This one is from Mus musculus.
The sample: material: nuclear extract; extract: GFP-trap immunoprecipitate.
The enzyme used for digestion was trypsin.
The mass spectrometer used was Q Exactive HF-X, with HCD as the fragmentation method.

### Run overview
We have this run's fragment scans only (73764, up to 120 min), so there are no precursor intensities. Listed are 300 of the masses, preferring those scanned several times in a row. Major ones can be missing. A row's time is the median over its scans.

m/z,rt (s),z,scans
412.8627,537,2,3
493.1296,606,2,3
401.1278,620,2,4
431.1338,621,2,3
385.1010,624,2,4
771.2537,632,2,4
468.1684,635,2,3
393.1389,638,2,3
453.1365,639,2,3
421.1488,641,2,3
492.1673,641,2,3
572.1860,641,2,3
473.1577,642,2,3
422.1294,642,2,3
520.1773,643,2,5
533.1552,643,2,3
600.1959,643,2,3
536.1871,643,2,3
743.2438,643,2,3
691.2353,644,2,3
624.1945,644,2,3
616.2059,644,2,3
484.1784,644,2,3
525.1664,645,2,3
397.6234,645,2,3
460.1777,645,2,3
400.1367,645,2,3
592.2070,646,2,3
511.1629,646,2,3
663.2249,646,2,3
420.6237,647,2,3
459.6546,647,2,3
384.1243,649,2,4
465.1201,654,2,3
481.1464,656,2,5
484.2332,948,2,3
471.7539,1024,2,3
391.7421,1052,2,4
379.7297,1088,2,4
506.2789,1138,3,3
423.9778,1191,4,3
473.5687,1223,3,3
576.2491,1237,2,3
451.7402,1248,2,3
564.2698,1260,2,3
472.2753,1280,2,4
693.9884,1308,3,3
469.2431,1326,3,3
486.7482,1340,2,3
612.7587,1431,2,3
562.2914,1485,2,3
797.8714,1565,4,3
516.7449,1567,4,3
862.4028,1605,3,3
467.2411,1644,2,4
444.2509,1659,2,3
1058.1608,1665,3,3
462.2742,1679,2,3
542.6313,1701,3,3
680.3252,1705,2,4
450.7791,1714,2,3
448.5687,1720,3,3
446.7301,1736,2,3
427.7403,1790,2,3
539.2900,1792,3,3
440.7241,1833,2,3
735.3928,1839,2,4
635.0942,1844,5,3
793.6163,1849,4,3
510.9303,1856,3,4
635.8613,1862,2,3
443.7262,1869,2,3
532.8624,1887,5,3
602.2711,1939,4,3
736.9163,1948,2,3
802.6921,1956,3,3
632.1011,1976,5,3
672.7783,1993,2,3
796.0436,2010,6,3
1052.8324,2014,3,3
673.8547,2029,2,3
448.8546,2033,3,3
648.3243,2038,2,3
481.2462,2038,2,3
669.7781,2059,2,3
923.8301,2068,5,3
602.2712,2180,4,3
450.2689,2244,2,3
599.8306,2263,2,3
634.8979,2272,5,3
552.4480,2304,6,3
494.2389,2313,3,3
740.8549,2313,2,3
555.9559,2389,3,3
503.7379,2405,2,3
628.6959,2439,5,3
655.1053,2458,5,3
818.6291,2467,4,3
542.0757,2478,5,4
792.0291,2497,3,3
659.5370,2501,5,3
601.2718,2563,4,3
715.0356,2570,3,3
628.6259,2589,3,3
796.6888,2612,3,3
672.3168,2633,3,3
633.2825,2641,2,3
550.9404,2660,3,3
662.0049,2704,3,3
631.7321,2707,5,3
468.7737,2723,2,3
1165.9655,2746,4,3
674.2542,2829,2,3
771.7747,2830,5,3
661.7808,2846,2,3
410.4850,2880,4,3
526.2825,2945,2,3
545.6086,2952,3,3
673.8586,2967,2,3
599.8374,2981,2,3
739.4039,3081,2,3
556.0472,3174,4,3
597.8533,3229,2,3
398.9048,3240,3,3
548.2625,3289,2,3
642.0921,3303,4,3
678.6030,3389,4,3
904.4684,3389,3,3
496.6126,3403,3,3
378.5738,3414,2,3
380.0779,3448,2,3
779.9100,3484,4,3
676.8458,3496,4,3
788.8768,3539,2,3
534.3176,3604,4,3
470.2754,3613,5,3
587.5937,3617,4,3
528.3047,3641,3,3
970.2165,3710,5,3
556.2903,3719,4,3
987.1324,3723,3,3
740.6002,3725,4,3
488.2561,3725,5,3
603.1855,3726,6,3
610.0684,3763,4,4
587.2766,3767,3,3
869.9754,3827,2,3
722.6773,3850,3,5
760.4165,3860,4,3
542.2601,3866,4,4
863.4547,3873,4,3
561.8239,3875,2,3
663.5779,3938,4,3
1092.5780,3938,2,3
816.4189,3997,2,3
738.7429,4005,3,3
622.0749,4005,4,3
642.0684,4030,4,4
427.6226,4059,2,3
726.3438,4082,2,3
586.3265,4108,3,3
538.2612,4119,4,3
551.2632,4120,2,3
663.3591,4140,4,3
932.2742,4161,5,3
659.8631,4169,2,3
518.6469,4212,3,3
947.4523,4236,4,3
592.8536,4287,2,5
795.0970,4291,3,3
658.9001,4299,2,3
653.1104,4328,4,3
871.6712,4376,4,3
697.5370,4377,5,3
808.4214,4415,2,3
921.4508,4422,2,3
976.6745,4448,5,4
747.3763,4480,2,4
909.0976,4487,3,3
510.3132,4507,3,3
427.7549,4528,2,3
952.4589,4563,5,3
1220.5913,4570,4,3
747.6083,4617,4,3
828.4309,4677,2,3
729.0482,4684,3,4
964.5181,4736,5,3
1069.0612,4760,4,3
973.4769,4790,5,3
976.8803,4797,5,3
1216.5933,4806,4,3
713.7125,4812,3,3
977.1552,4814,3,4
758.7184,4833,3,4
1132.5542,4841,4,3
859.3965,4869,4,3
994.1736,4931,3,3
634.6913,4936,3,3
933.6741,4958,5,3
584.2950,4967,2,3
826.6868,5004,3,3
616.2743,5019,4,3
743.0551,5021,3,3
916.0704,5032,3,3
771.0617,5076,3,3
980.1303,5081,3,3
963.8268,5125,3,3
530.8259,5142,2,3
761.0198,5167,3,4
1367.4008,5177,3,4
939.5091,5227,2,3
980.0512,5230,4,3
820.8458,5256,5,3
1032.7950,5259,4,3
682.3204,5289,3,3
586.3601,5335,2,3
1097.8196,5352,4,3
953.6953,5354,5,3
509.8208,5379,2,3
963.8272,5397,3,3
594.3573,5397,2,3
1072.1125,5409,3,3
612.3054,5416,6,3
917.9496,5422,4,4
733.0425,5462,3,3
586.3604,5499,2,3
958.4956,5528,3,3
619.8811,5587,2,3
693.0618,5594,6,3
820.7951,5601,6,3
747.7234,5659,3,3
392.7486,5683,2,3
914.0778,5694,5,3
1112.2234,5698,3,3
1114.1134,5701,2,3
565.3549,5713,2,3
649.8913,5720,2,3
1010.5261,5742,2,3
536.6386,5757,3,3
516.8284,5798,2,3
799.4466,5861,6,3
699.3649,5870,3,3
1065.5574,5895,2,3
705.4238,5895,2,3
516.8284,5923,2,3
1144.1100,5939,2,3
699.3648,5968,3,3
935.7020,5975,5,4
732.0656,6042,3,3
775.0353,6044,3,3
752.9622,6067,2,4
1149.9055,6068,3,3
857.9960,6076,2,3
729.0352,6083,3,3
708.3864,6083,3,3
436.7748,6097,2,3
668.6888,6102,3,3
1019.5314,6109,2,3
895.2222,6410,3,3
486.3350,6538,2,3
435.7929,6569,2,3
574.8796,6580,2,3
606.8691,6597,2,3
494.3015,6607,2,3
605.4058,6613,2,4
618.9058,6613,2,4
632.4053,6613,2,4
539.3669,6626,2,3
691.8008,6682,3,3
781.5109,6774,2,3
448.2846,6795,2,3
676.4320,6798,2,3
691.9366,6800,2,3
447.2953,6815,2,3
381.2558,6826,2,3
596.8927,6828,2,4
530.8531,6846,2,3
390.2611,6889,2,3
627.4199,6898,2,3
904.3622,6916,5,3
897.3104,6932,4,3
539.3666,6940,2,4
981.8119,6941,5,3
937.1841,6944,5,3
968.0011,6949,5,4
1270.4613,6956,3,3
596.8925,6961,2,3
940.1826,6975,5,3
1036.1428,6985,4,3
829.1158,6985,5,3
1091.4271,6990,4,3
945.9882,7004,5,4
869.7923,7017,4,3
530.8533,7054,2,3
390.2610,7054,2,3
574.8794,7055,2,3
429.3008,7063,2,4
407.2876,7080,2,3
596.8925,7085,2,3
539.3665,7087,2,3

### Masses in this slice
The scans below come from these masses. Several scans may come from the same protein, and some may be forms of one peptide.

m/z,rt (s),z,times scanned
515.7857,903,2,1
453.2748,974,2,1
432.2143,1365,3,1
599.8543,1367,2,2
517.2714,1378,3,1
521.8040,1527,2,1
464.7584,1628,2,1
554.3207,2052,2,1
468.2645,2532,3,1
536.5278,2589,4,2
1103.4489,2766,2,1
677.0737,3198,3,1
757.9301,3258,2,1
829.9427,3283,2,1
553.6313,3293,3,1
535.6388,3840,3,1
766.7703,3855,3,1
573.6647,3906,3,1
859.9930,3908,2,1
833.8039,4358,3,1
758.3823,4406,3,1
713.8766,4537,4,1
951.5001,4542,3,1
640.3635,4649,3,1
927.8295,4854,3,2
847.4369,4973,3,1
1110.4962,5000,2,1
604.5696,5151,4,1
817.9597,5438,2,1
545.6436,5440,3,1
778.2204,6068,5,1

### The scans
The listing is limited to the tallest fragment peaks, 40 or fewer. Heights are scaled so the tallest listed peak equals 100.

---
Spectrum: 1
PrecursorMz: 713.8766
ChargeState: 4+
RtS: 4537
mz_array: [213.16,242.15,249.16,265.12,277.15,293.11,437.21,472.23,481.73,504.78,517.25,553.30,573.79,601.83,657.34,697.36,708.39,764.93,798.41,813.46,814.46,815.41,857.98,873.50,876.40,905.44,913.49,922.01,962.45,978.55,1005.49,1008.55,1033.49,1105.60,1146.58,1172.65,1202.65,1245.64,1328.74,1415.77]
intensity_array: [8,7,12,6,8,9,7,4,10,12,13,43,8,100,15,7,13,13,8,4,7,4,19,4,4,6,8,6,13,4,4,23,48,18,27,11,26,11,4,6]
Peak annotations:
mz,ion
213.16,int. LV
242.15,int. QL
249.16,int. LY-CO
265.12,int. YE-CO
277.15,int. LY
293.11,int. YE
437.21,b4
481.73,b9(2+)
504.78,y9(2+)
517.25,b10(2+)
553.30,y10(2+)
573.79,b11(2+)
601.83,y11(2+)
657.34,y12-H2O(2+)
798.41,y7
905.44,b8
962.45,b9
1008.55,y9
1033.49,b10
1105.60,y10
1146.58,b11
1202.65,y11
1245.64,b12
Candidate: ALHDPLEEGALVLYEPPPLSAHDQLK
Est. probability: 90%
Other possibilities: none

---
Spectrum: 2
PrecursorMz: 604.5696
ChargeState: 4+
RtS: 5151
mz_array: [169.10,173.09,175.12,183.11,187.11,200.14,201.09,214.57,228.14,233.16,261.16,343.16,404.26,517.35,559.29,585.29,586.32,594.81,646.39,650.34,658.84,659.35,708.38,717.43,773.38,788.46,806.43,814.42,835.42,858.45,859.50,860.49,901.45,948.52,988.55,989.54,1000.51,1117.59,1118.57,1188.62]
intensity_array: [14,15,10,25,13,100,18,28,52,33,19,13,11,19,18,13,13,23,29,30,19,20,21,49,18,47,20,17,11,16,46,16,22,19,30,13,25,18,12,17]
Peak annotations:
mz,ion
173.09,int. EA-CO
200.14,a2
201.09,int. EA
228.14,b2
343.16,b3
404.26,y3
517.35,y4
559.29,y10(2+)
594.81,y11(2+)
646.39,y5
650.34,y12-NH3(2+)
658.84,y12(2+)
708.38,y13(2+)
717.43,y6
788.46,y7
859.50,y8
901.45,b8
988.55,y9
1000.51,b9
1117.59,y10
1188.62,y11
Candidate: NLDVMKEAVVQAEEAAAEITRK
Est. probability: 99%
Other possibilities: none

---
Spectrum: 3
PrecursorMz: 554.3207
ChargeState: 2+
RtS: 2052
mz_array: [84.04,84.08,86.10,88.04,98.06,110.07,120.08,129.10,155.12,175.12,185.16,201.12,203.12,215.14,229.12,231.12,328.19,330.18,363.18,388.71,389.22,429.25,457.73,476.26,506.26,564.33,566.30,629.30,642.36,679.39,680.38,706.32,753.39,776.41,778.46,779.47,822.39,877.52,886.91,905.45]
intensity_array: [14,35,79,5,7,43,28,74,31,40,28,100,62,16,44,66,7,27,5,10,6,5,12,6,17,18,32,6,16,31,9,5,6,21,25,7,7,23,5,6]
Peak annotations:
mz,ion
84.08,immonium K-NH3
86.10,immonium L/I
110.07,immonium H
129.10,y1-H2O
203.12,a2
231.12,b2
330.18,b3
363.18,int. GPHA
429.25,b4
566.30,y6
679.39,y7
778.46,y8
877.52,y9
Candidate: VMVVLGPHAGK
Est. probability: 90%
Other possibilities: none

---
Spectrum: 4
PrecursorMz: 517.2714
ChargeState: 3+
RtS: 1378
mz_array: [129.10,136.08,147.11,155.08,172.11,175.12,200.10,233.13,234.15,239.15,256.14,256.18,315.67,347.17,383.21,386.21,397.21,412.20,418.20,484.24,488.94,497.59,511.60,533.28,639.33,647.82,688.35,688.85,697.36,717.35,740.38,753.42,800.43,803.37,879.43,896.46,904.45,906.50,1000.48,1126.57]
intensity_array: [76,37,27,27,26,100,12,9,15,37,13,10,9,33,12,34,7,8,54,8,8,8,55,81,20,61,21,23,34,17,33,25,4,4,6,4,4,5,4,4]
Peak annotations:
mz,ion
136.08,immonium Y
175.12,y1
239.15,b2-NH3
256.18,b2
315.67,b5(2+)
386.21,y3
397.21,b6(2+)
511.60,precursor-NH3(3+)
533.28,b4
639.33,y5-NH3
647.82,y10(2+)
688.35,b11(2+)
688.85,b11(2+) iso1
717.35,y11-NH3(2+)
740.38,y6-NH3
Candidate: VRYNPYTNRPNR
Est. probability: 99%
Other possibilities: none

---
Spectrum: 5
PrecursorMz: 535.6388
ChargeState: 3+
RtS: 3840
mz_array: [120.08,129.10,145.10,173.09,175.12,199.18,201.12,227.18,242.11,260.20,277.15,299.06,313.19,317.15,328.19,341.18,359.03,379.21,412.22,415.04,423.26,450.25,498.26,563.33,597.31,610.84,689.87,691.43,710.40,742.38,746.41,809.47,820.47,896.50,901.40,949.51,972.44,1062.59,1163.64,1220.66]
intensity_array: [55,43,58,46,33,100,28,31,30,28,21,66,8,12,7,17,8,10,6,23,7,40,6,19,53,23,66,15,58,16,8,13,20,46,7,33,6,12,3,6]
Peak annotations:
mz,ion
120.08,immonium F
175.12,y1
199.18,a2
201.12,int. LS
227.18,b2
317.15,int. SAGT
450.25,y3
563.33,y4
610.84,y10(2+)
689.87,y12(2+)
691.43,y5
746.41,y13(2+)
820.47,y6
949.51,y7
1062.59,y8
1163.64,y9
1220.66,y10
Candidate: LLSAGTIEEKIFQR
Est. probability: 99%
Other possibilities: none
Probably co-isolated: TASVLFAGFR (2+, m/z 534.80): b2 173.09, y3 379.21, y5 597.31, y6 710.40, y7 809.47, y8 896.50

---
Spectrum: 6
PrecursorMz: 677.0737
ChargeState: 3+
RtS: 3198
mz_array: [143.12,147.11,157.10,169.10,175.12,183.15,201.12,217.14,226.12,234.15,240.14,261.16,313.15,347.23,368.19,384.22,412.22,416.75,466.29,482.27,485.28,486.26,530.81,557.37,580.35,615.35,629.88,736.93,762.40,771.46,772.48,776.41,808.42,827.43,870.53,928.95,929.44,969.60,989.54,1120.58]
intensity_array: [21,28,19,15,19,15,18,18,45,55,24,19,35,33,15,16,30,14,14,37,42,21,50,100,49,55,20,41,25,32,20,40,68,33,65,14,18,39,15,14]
Peak annotations:
mz,ion
147.11,y1
201.12,a2
234.15,y2
347.23,y3
486.26,b4
530.81,b9(2+)
557.37,y5
580.35,b10(2+)
629.88,b11(2+)
736.93,b13(2+)
771.46,y7
772.48,y14(2+)
870.53,y8
969.60,y9
Candidate: LDKEKLPVHVVVDPILSK
Est. probability: 90%
Other possibilities: none
Probably co-isolated: SPQVPAAQQMLNFPEKNK (3+, m/z 676.35): y2 261.16, b3 313.15, b4 412.22, y5 615.35, y8 989.54, y9 1120.58

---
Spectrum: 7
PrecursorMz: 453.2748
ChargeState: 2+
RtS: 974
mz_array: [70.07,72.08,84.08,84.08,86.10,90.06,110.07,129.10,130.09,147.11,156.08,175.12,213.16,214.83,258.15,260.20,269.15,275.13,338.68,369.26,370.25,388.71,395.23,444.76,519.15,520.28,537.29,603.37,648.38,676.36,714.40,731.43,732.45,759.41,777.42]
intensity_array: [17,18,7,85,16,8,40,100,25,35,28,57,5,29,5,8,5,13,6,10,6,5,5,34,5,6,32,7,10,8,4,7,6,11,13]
Peak annotations:
mz,ion
70.07,immonium P
72.08,immonium V
86.10,immonium L/I
110.07,immonium H
175.12,y1
213.16,b2
269.15,y4(2+)
338.68,y5-NH3(2+)
369.26,b3
395.23,y6-NH3(2+)
537.29,y4
603.37,b5
676.36,y5-NH3
714.40,b6-NH3
731.43,b6
Candidate: VLRPHQR
Est. probability: 85%
Other possibilities: none

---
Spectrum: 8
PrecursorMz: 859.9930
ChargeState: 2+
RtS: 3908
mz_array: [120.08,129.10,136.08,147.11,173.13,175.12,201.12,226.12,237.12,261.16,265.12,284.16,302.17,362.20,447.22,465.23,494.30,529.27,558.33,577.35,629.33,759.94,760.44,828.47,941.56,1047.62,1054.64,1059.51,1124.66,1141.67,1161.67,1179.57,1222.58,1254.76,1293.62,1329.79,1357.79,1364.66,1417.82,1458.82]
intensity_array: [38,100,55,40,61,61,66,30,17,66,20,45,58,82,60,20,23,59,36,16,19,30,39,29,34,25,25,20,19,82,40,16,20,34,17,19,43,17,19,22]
Peak annotations:
mz,ion
129.10,y1-H2O
136.08,immonium Y
147.11,y1
173.13,a2
201.12,b2
237.12,int. TY-CO
261.16,y2
265.12,int. TY
284.16,b3-H2O
302.17,b3
362.20,y3
447.22,b4-H2O
465.23,b4
558.33,y5
759.94,y13(2+)
760.44,y13(2+) iso1
828.47,y7
941.56,y8
1047.62,b9
1054.64,y9
1124.66,y10-NH3
1141.67,y10
1161.67,b10
1254.76,y11
1329.79,a12
1357.79,b12
1417.82,y12
1458.82,b13
Candidate: SLTYLSILRNPVTNK
Est. probability: 99%
Other possibilities: none

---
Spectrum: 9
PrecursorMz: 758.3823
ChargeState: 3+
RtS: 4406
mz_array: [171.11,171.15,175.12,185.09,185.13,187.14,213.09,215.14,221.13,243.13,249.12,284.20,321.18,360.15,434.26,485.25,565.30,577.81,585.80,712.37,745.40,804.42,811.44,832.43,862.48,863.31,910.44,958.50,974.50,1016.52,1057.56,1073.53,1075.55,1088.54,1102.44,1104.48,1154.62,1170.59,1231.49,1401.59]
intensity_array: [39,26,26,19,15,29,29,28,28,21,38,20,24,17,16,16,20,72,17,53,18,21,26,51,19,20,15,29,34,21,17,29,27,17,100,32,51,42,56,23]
Peak annotations:
mz,ion
171.15,a2
321.18,y3
360.15,int. PDF
434.26,y4
565.30,y5
585.80,y10(2+)
712.37,y6
745.40,b6
811.44,y7
832.43,b7
958.50,y8
1016.52,b9
1073.53,y9
1170.59,y10
Candidate: VVERFNSPSSPDFVFMLSSK
Est. probability: 99%
Other possibilities: none

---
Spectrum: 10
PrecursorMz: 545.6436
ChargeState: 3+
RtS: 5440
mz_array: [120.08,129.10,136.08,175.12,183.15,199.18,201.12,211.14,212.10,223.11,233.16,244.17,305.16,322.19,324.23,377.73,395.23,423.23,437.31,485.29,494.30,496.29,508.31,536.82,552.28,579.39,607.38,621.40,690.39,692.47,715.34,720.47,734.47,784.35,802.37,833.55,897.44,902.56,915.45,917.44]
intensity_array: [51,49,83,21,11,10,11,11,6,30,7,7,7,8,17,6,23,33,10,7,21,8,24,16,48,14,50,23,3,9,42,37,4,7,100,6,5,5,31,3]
Peak annotations:
mz,ion
120.08,immonium F
136.08,immonium Y
175.12,y1
183.15,int. PI-CO
201.12,int. IS
211.14,int. PI
305.16,y2-NH3
322.19,y2
324.23,int. PIL
395.23,int. PSPI
423.23,y3
437.31,int. PILI
494.30,b5
508.31,int. PSPIL
552.28,y4
579.39,a6
607.38,b6
621.40,int. PSPILI
692.47,a7
715.34,y5
720.47,b7
802.37,y6
833.55,b8
897.44,y7-H2O
902.56,b9-H2O
915.45,y7
Candidate: VPSPILIISYETFR
Est. probability: 99%
Other possibilities: none

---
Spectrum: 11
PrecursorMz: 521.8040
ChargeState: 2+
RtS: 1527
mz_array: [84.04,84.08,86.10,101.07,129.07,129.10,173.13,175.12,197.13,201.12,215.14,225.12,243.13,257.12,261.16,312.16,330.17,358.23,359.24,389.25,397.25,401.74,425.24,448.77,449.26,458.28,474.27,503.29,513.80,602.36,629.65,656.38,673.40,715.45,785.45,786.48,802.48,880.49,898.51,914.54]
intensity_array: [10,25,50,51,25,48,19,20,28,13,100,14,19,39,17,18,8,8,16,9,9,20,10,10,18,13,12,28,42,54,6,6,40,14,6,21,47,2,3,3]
Peak annotations:
mz,ion
84.04,immonium Q-NH3
84.08,immonium K-NH3
86.10,immonium L/I
101.07,a2
129.07,b2
175.12,y1
257.12,b3
359.24,y3
448.77,y8-H2O(2+)
449.26,y8-NH3(2+)
474.27,y4
602.36,y5
656.38,y6-NH3
673.40,y6
786.48,y7
914.54,y8
Candidate: GAQLAKDIAR
Est. probability: 99%
Other possibilities: none

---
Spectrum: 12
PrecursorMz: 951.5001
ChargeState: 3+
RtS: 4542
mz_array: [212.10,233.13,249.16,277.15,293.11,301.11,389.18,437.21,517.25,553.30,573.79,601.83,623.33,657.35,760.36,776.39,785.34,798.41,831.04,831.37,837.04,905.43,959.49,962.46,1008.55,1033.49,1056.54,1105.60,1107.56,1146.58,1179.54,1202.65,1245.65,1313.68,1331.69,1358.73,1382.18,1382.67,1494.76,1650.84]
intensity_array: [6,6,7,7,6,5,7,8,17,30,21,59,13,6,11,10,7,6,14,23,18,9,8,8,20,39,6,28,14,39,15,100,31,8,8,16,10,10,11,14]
Same neutral mass as scan 1, in a different charge state and at about the same time. Recurring here: that scan's b11(2+), b12, y7, y9, y10, y10(2+), y11 and y11(2+).
Peak annotations:
mz,ion
249.16,int. LY-CO
277.15,int. LY
293.11,int. YE
437.21,b4
517.25,b10(2+)
553.30,y10(2+)
573.79,b11(2+)
601.83,y11(2+)
623.33,b12(2+)
657.35,y12-H2O(2+)
776.39,b7
798.41,y7
905.43,b8
962.46,b9
1008.55,y9
1033.49,b10
1105.60,y10
1146.58,b11
1202.65,y11
1245.65,b12
1313.68,y12-H2O
1331.69,y12
1358.73,b13
1494.76,y13
1650.84,b15
Candidate: ALHDPLEEGALVLYEPPPLSAHDQLK
Est. probability: 99%
Other possibilities: none

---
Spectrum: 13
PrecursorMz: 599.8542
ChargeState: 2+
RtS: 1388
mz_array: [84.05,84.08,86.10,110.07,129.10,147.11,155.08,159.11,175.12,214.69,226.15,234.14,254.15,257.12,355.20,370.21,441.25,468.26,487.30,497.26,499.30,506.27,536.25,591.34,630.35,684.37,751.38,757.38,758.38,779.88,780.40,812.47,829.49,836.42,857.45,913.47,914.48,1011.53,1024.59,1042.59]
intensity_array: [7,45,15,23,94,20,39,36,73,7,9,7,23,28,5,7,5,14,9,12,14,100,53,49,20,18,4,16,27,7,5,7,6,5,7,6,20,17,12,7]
Peak annotations:
mz,ion
84.05,immonium Q-NH3
84.08,immonium K-NH3
86.10,immonium L/I
175.12,y1
257.12,b3
370.21,b4
441.25,b5
591.34,precursor-NH3(2+)
684.37,b7
812.47,y7-NH3
1024.59,b10
Candidate: GAQLAKDIARR
Est. probability: 99%
Other possibilities: none

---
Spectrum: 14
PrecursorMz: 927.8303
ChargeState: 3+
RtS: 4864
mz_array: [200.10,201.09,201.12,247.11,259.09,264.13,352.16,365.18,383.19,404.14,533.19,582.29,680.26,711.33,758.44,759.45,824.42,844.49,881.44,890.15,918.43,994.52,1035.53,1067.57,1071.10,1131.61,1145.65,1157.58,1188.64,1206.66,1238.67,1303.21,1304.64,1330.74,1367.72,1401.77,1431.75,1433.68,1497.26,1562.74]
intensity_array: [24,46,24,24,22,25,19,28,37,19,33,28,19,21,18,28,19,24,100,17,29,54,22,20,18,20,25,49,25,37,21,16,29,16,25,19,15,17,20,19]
Peak annotations:
mz,ion
352.16,b5-H2O
844.49,y7
1071.10,y20(2+)
1145.65,y10
1206.66,y23(2+)
1330.74,y12
1401.77,y13
Candidate: GGPSAGDVEAIKNAIANASTLAEVERLK
Est. probability: 60%
Other possibilities: none
Probably co-isolated: QYEEFYIGLEGSFGSK (2+, m/z 927.43): y6 582.29, y7 711.33, y8 824.42, y9 881.44, y10 994.52, y11 1157.58, y14 1562.74

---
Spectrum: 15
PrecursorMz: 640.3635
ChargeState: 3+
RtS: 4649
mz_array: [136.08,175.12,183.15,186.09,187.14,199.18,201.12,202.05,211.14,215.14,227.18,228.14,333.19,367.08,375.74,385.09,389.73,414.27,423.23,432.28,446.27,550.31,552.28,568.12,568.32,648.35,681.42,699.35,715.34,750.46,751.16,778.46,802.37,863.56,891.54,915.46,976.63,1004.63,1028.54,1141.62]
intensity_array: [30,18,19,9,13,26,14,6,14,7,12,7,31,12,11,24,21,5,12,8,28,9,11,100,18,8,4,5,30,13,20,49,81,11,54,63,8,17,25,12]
Against scan 10, the neutral mass is about 284.16 Da heavier. The peaks in common include that scan's y1, y3, y4, y5, y6 and y7. Shifted by that mass: that scan's b5 to 778.46 (b8 here), b6 to 891.54 (b9 here), b7 to 1004.63 (b10 here).
Peak annotations:
mz,ion
136.08,immonium Y
175.12,y1
183.15,int. PI-CO
199.18,int. IL-CO
201.12,int. IS
211.14,int. PI
227.18,int. IL
333.19,b7(2+)
389.73,b8(2+)
423.23,y3
446.27,b9(2+)
550.31,b6-H2O
552.28,y4
568.32,b6
648.35,b7-NH3
715.34,y5
750.46,a8
778.46,b8
802.37,y6
891.54,b9
915.46,y7
976.63,a10
1004.63,b10
1028.54,y8
1141.62,y9
Candidate: GARVPSPILIISYETFR
Est. probability: 99%
Other possibilities: none

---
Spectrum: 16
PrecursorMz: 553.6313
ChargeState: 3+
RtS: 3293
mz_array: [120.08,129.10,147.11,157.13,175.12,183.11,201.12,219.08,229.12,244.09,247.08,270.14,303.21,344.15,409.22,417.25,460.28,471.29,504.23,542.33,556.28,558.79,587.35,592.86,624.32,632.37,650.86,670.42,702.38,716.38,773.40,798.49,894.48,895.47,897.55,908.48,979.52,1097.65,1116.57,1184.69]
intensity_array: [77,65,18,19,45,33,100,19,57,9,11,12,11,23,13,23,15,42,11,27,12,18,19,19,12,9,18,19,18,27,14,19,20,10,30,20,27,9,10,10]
Peak annotations:
mz,ion
129.10,y1-H2O
147.11,y1
201.12,a2
229.12,b2
344.15,b3
471.29,y4
542.33,y5
592.86,y11(2+)
670.42,y6
773.40,y14(2+)
798.49,y7
897.55,y8
1184.69,y11
Candidate: LDDMSSIVQKAPNLK
Est. probability: 99%
Other possibilities: none

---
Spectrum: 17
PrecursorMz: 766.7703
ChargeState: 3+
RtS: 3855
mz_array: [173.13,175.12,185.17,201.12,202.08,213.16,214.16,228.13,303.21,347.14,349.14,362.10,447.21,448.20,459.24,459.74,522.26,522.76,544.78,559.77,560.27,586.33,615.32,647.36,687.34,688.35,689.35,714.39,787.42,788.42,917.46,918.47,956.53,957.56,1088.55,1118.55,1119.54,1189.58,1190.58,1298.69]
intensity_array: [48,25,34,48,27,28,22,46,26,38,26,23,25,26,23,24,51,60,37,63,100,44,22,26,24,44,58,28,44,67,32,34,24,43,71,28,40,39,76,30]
Peak annotations:
mz,ion
173.13,a2
175.12,y1
201.12,b2
544.78,y10(2+)
586.33,y6
714.39,y7
1088.55,y10
1298.69,y12
Candidate: SILSKPFKVPIPNYQGPLGSR
Est. probability: 90%
Other possibilities: none

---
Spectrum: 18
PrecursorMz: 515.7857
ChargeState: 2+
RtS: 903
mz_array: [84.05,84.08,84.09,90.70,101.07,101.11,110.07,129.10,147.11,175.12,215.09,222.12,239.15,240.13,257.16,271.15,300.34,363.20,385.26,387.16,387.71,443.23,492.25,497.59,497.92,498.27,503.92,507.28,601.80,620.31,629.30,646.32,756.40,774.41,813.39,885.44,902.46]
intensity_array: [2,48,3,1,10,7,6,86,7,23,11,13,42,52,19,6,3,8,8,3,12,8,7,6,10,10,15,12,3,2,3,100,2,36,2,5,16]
Peak annotations:
mz,ion
84.05,immonium E-H2O
84.08,immonium K-NH3
101.07,immonium Q
101.11,a1
175.12,y1
239.15,b2-H2O
240.13,b2-NH3
257.16,b2
363.20,y3
385.26,b3
387.71,y7(2+)
443.23,y8-NH3(2+)
492.25,y4
507.28,precursor-NH3(2+)
646.32,y6
756.40,y7-H2O
774.41,y7
885.44,y8-NH3
902.46,y8
Candidate: KQKPGETSR
Est. probability: 99%
Other possibilities: none

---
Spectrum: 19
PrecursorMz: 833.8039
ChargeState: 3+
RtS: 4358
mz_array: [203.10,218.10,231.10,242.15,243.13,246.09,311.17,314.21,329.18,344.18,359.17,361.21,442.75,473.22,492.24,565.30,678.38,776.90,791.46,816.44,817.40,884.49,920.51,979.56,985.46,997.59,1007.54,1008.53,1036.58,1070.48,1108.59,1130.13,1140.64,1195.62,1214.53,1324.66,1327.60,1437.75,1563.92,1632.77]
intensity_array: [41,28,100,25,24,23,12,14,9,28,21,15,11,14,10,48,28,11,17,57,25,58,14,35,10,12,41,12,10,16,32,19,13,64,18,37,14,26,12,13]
Peak annotations:
mz,ion
242.15,b2
311.17,b3-H2O
329.18,b3
442.75,y8(2+)
884.49,y8
979.56,y18(2+)
997.59,y9
1036.58,y19(2+)
1563.92,y14
Candidate: LQSVNPPEAPKELVIPLIQNGSR
Est. probability: 90%
Other possibilities: none

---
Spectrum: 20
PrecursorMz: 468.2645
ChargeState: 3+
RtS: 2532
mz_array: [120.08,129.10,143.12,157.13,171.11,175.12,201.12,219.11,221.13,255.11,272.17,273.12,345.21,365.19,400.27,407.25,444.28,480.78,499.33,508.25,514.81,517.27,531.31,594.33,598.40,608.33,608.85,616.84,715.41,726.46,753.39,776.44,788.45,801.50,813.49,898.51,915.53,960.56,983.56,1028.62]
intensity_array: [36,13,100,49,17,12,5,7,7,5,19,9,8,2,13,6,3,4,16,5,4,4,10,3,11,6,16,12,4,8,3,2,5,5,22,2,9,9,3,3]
Peak annotations:
mz,ion
120.08,immonium F
143.12,a2
171.11,b2
175.12,y1
255.11,int. GNT-H2O
272.17,y2
273.12,int. GNT
400.27,y3
407.25,y7(2+)
480.78,y8(2+)
499.33,y4
531.31,y9(2+)
598.40,y5
608.33,y11-NH3(2+)
616.84,y11(2+)
726.46,y6
813.49,y7
960.56,y8
Candidate: GIGNTFSQVVKPR
Est. probability: 99%
Other possibilities: none

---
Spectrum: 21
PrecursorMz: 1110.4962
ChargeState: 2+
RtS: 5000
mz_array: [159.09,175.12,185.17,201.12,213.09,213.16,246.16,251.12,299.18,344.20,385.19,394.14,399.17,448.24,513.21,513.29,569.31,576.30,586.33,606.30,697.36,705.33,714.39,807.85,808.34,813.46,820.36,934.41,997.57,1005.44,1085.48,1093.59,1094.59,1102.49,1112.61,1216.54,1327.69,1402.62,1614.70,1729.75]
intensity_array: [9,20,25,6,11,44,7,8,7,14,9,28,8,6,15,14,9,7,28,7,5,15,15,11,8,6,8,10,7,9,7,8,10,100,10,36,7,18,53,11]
Peak annotations:
mz,ion
159.09,immonium W
175.12,y1
185.17,a2
213.09,int. DP
213.16,b2
246.16,y2
344.20,b3
394.14,int. MFD
399.17,int. PDW
448.24,y4
513.21,int. PDWN
576.30,y5
606.30,b5
705.33,y6
807.85,y14(2+)
820.36,y7
934.41,y8
1005.44,y9
1085.48,y10-NH3
1102.49,y10
1216.54,y11
1402.62,y12
1614.70,y14
Candidate: LVMFDPDWNPANDEQAMAR
Est. probability: 99%
Other possibilities: none

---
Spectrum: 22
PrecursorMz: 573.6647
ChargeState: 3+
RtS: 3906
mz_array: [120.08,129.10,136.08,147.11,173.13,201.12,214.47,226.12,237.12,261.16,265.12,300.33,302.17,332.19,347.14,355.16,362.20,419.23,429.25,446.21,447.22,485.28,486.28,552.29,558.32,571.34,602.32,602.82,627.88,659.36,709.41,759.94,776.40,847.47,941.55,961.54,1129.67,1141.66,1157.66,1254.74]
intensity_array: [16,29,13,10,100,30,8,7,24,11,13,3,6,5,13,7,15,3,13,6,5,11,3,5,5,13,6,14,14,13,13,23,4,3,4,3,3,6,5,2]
Same neutral mass as scan 8, in a different charge state and at about the same time. Recurring here: that scan's b3, y1, y2, y3, y5, y8, y10 and y13(2+).
Peak annotations:
mz,ion
129.10,y1-H2O
136.08,immonium Y
147.11,y1
173.13,a2
201.12,b2
237.12,int. TY-CO
261.16,y2
265.12,int. TY
302.17,b3
362.20,y3
447.22,b4-H2O
558.32,y5
571.34,y10(2+)
627.88,y11(2+)
709.41,y12(2+)
759.94,y13(2+)
941.55,y8
1141.66,y10
Candidate: SLTYLSILRNPVTNK
Est. probability: 99%
Other possibilities: none

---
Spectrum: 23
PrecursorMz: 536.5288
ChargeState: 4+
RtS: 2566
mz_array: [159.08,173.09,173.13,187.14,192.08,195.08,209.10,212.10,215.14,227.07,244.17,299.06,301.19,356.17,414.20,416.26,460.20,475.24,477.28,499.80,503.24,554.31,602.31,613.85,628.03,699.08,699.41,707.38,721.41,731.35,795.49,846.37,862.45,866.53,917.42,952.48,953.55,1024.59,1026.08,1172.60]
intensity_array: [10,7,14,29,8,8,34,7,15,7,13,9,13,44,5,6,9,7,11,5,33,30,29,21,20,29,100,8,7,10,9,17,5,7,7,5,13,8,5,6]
Peak annotations:
mz,ion
159.08,int. AS
173.09,int. AT
209.10,b2
356.17,b3
475.24,a4
477.28,y9(2+)
503.24,b4
554.31,y5
602.31,b5
613.85,y12(2+)
731.35,b6
795.49,y7
846.37,b7
866.53,y8
917.42,b8
953.55,y9
1024.59,y10
Candidate: AHFFVEDATTASALKGVNHK
Est. probability: 99%
Other possibilities: none

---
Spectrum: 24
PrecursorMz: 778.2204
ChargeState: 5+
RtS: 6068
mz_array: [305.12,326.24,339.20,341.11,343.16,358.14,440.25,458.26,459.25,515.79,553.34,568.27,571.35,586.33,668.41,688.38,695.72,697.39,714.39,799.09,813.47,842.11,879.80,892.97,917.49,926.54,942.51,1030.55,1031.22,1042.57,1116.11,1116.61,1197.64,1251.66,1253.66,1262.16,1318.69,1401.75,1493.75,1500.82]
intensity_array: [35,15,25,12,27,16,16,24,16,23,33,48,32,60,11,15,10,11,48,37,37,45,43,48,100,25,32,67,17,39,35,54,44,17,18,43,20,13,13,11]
Peak annotations:
mz,ion
326.24,b3
339.20,int. PIQ
343.16,int. NDL
358.14,int. QND
440.25,int. TPIQ
459.25,y8(2+)
515.79,y9(2+)
553.34,b6-H2O
568.27,int. PIQND
571.35,b6
688.38,y5
892.97,y16(2+)
917.49,y8
942.51,y17(2+)
1030.55,y9
1042.57,y19(2+)
1116.11,y20(2+)
1116.61,y20(2+) iso1
1197.64,y21(2+)
1253.66,y22-NH3(2+)
1262.16,y22(2+)
1318.69,y23(2+)
1401.75,y13
1500.82,y14
Candidate: VLISGTPIQNDLLEYFSLVHFVNSGILGTAHEFKK
Est. probability: 90%
Other possibilities: none

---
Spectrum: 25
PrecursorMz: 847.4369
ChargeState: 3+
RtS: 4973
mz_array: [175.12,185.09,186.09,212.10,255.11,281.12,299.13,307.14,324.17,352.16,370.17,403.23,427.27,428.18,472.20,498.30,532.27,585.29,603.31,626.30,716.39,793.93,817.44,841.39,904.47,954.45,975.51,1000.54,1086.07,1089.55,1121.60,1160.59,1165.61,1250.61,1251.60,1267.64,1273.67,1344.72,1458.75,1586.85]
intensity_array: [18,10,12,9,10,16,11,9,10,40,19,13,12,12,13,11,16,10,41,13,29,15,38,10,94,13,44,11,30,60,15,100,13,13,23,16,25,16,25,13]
Peak annotations:
mz,ion
175.12,y1
185.09,int. PS
186.09,int. NA
212.10,b3
281.12,b4-H2O
299.13,b4
352.16,b5-H2O
370.17,b5
403.23,y3
427.27,int. AIKN
428.18,int. PSAGD
532.27,y4
603.31,y5
716.39,y6
793.93,y15(2+)
817.44,y7
904.47,y8
954.45,b11
975.51,y9
1086.07,y21(2+)
1089.55,y10
1121.60,y22(2+)
1160.59,y11
1250.61,b14-NH3
1267.64,b14
1273.67,y12
1344.72,y13
1458.75,y14
1586.85,y15
Candidate: GGPSAGDVEAIKNAIANASTLAEVER
Est. probability: 99%
Other possibilities: none

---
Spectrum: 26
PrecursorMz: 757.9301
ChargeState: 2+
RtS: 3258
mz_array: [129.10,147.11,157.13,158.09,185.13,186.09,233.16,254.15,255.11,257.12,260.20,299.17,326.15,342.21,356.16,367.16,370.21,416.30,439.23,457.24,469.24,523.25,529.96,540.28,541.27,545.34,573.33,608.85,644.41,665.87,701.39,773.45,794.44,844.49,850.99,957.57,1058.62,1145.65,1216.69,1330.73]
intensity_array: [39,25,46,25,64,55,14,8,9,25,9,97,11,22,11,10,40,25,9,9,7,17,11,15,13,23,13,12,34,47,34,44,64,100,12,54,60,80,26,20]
Peak annotations:
mz,ion
129.10,y1-H2O
147.11,y1
157.13,a2
158.09,int. AN-CO
185.13,b2
186.09,int. AN
257.12,int. ANA
260.20,y2
299.17,b3
342.21,a4
370.21,b4
416.30,y3
439.23,b5-H2O
457.24,b5
540.28,b6-H2O
541.27,b6-NH3
545.34,y4
573.33,y10(2+)
608.85,y11(2+)
644.41,y5
665.87,y12(2+)
701.39,y13(2+)
773.45,y6
844.49,y7
957.57,y8
1058.62,y9
1145.65,y10
1216.69,y11
1330.73,y12
Candidate: IANASTLAEVERLK
Est. probability: 99%
Other possibilities: none

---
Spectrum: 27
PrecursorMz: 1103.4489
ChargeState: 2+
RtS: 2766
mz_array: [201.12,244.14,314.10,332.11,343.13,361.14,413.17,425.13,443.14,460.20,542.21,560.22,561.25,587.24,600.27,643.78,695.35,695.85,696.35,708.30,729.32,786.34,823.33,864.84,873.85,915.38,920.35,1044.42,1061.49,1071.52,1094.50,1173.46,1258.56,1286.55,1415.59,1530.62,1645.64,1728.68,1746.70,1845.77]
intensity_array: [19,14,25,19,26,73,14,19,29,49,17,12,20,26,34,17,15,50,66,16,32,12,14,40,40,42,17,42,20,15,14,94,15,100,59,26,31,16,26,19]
Peak annotations:
mz,ion
201.12,int. TV
244.14,b2
314.10,int. SDE-H2O
332.11,int. SDE
343.13,y4-H2O
361.14,y4
460.20,y5
561.25,y6
587.24,b11(2+)
600.27,b6
643.78,b12(2+)
708.30,b13(2+)
729.32,b7
786.34,b8
823.33,b15(2+)
864.84,b16-H2O(2+)
873.85,b16(2+)
915.38,b9
920.35,y9
1044.42,b10
1173.46,b11
1258.56,a12
1286.55,b12
1415.59,b13
1530.62,b14
1645.64,b15
1728.68,b16-H2O
1746.70,b16
1845.77,b17
Candidate: RSGPSDEGEEEIEDDTVTN(-nh3)GS
Est. probability: 70%
Other possibilities: none

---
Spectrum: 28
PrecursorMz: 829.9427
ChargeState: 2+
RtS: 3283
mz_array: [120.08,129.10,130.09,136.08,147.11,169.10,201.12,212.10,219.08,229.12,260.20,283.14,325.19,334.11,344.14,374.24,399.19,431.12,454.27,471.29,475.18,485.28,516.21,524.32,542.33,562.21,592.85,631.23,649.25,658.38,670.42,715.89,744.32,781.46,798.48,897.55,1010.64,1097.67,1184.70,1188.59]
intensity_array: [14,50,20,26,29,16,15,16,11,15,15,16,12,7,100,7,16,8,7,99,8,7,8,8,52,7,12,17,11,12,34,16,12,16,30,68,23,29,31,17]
Same neutral mass as scan 16, at another charge and at about the same time. Shared peaks include scan 16's y1, y4, y5, y6, y7, y8, y11 and y11(2+).
Peak annotations:
mz,ion
129.10,y1-H2O
130.09,y1-NH3
147.11,y1
169.10,int. AP
201.12,a2
212.10,int. PN
219.08,int. MS
229.12,b2
260.20,y2
283.14,int. APN
325.19,int. PNL
334.11,int. DMS
344.14,b3
374.24,y3
454.27,y4-NH3
471.29,y4
475.18,b4
542.33,y5
592.85,y11(2+)
631.23,b6-H2O
649.25,b6
670.42,y6
715.89,y13(2+)
744.32,b7-H2O
781.46,y7-NH3
798.48,y7
897.55,y8
1010.64,y9
1097.67,y10
1184.70,y11
1188.59,b11
Candidate: LDDMSSIVQKAPNLK
Est. probability: 99%
Other possibilities: none

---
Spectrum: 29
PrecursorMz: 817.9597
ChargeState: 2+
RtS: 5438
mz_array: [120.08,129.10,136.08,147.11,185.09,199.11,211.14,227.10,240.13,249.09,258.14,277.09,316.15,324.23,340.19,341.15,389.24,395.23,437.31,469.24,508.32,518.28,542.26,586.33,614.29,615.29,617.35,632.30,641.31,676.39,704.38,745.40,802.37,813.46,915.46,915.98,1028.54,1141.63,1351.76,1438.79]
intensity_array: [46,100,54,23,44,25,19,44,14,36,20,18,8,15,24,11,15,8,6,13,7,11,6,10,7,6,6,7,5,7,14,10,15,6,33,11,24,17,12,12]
Relative to scan 15, this peptide measures about 284.16 Da lighter. Shared peaks include scan 15's y6, y7, y8 and y9.
Peak annotations:
mz,ion
120.08,immonium F
136.08,immonium Y
324.23,int. PIL
395.23,int. PSPI
437.31,int. PILI
508.32,int. PSPIL
802.37,y6
915.46,y7
1028.54,y8
1141.63,y9
1351.76,y11
1438.79,y12
Candidate: VPSPILIISYETFR
Est. probability: 90%
Other possibilities: none

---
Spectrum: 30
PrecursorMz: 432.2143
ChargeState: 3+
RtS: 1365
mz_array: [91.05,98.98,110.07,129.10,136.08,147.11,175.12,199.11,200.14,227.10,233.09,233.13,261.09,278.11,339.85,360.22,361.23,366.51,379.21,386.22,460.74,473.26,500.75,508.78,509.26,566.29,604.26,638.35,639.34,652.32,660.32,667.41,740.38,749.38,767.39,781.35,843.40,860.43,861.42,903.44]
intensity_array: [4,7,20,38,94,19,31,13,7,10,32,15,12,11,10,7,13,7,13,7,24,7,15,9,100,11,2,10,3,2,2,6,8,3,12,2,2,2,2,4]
Compared with scan 4, the neutral mass is about 255.17 Da lighter. Recurring here: scan 4's y1 and y3. Moved by the same mass: that scan's b4 to 278.11 (b2 here).
Peak annotations:
mz,ion
136.08,immonium Y
175.12,y1
261.09,b2-NH3
278.11,b2
339.85,y8(3+)
379.21,y6(2+)
386.22,y3
460.74,y7(2+)
500.75,y8-NH3(2+)
509.26,y8(2+)
566.29,y9(2+)
740.38,y6-NH3
903.44,y7-NH3
Candidate: YNPYTNRPNR
Est. probability: 99%
Other possibilities: none

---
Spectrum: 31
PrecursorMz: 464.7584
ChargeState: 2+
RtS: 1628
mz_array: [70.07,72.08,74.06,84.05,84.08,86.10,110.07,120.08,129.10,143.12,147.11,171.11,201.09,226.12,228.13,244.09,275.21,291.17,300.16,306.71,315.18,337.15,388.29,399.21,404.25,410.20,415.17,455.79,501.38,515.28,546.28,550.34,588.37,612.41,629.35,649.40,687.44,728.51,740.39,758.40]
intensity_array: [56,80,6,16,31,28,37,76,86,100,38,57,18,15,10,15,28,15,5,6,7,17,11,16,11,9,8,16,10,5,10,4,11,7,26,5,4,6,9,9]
Peak annotations:
mz,ion
70.07,immonium P
72.08,immonium V
84.05,immonium E-H2O
84.08,immonium K-NH3
86.10,immonium L/I
129.10,y1-H2O
143.12,a2
147.11,y1
171.11,b2
226.12,int. PQ
291.17,y3
300.16,b3
315.18,y6(2+)
404.25,y4
515.28,y5-NH3
740.39,y7-H2O
758.40,y7
Candidate: AVEPQLSGK
Est. probability: 99%
Other possibilities: none

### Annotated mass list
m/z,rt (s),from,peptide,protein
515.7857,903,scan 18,KQKPGETSR,Sub1
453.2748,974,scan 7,VLRPHQR,Rad54l
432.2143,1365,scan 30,YNPYTNRPNR,Nxf1
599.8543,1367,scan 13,GAQLAKDIARR,Snrpa1
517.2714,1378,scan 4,VRYNPYTNRPNR,Nxf1
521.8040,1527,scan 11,GAQLAKDIAR,Snrpa1
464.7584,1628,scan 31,AVEPQLSGK,Rad54l
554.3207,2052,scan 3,VMVVLGPHAGK,Gpkow
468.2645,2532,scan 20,GIGNTFSQVVKPR,Gpkow
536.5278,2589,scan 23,AHFFVEDATTASALKGVNHK,Nxf1
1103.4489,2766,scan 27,RSGPSDEGEEEIEDDTVTN(-nh3)GS (uncertain),"Snrpa1, if the peptide is right"
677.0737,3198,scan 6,LDKEKLPVHVVVDPILSK,Rad54l
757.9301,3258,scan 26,IANASTLAEVERLK,Snrpa1
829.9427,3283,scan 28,LDDMSSIVQKAPNLK,Nxf1
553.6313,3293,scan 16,LDDMSSIVQKAPNLK,Nxf1
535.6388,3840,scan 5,LLSAGTIEEKIFQR,Rad54l
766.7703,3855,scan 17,SILSKPFKVPIPNYQGPLGSR,Rad54l
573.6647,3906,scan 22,SLTYLSILRNPVTNK,Snrpa1
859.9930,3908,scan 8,SLTYLSILRNPVTNK,Snrpa1
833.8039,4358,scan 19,LQSVNPPEAPKELVIPLIQNGSR,Gpkow
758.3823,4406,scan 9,VVERFNSPSSPDFVFMLSSK,Rad54l
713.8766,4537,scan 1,ALHDPLEEGALVLYEPPPLSAHDQLK,Rad54l
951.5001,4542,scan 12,ALHDPLEEGALVLYEPPPLSAHDQLK,Rad54l
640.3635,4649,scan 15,GARVPSPILIISYETFR,Rad54l
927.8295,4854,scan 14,GGPSAGDVEAIKNAIANASTLAEVERLK (uncertain),"Snrpa1, if the peptide is right"
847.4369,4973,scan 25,GGPSAGDVEAIKNAIANASTLAEVER,Snrpa1
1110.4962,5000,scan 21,LVMFDPDWNPANDEQAMAR,Rad54l
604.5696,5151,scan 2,NLDVMKEAVVQAEEAAAEITRK,Nop56
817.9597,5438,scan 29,VPSPILIISYETFR,Rad54l
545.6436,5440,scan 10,VPSPILIISYETFR,Rad54l
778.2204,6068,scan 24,VLISGTPIQNDLLEYFSLVHFVNSGILGTAHEFKK,Rad54l

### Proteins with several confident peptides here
- Scans 1, 5, 6, 7, 9, 10, 12, 15, 17, 21, 24, 29 and 31: 11 peptides of DNA repair and recombination protein RAD54-like (Rad54l, P70270). These scans cover residues 76-96, 108-158, 263-279, 321-355, 489-497, 555-574, 588-606 and 621-634 of its 747 residues.
- Scans 3, 19 and 20: 3 peptides of G-patch domain and KOW motifs-containing protein (Gpkow, Q56A08). These scans cover residues 55-77, 182-194 and 434-444 of its 488 residues.
- Scans 4, 16, 23, 28 and 30: 4 peptides of Nuclear RNA export factor 1 (Nxf1, Q99JX7). These scans cover residues 69-80, 158-177 and 279-293 of its 618 residues.
- Scans 8, 11, 13, 22, 25 and 26: 5 peptides of U2 small nuclear ribonucleoprotein A' (Snrpa1, P57784). These scans cover residues 114-128, 167-177 and 194-221 of its 255 residues. Scans 14 and 27 may belong here too.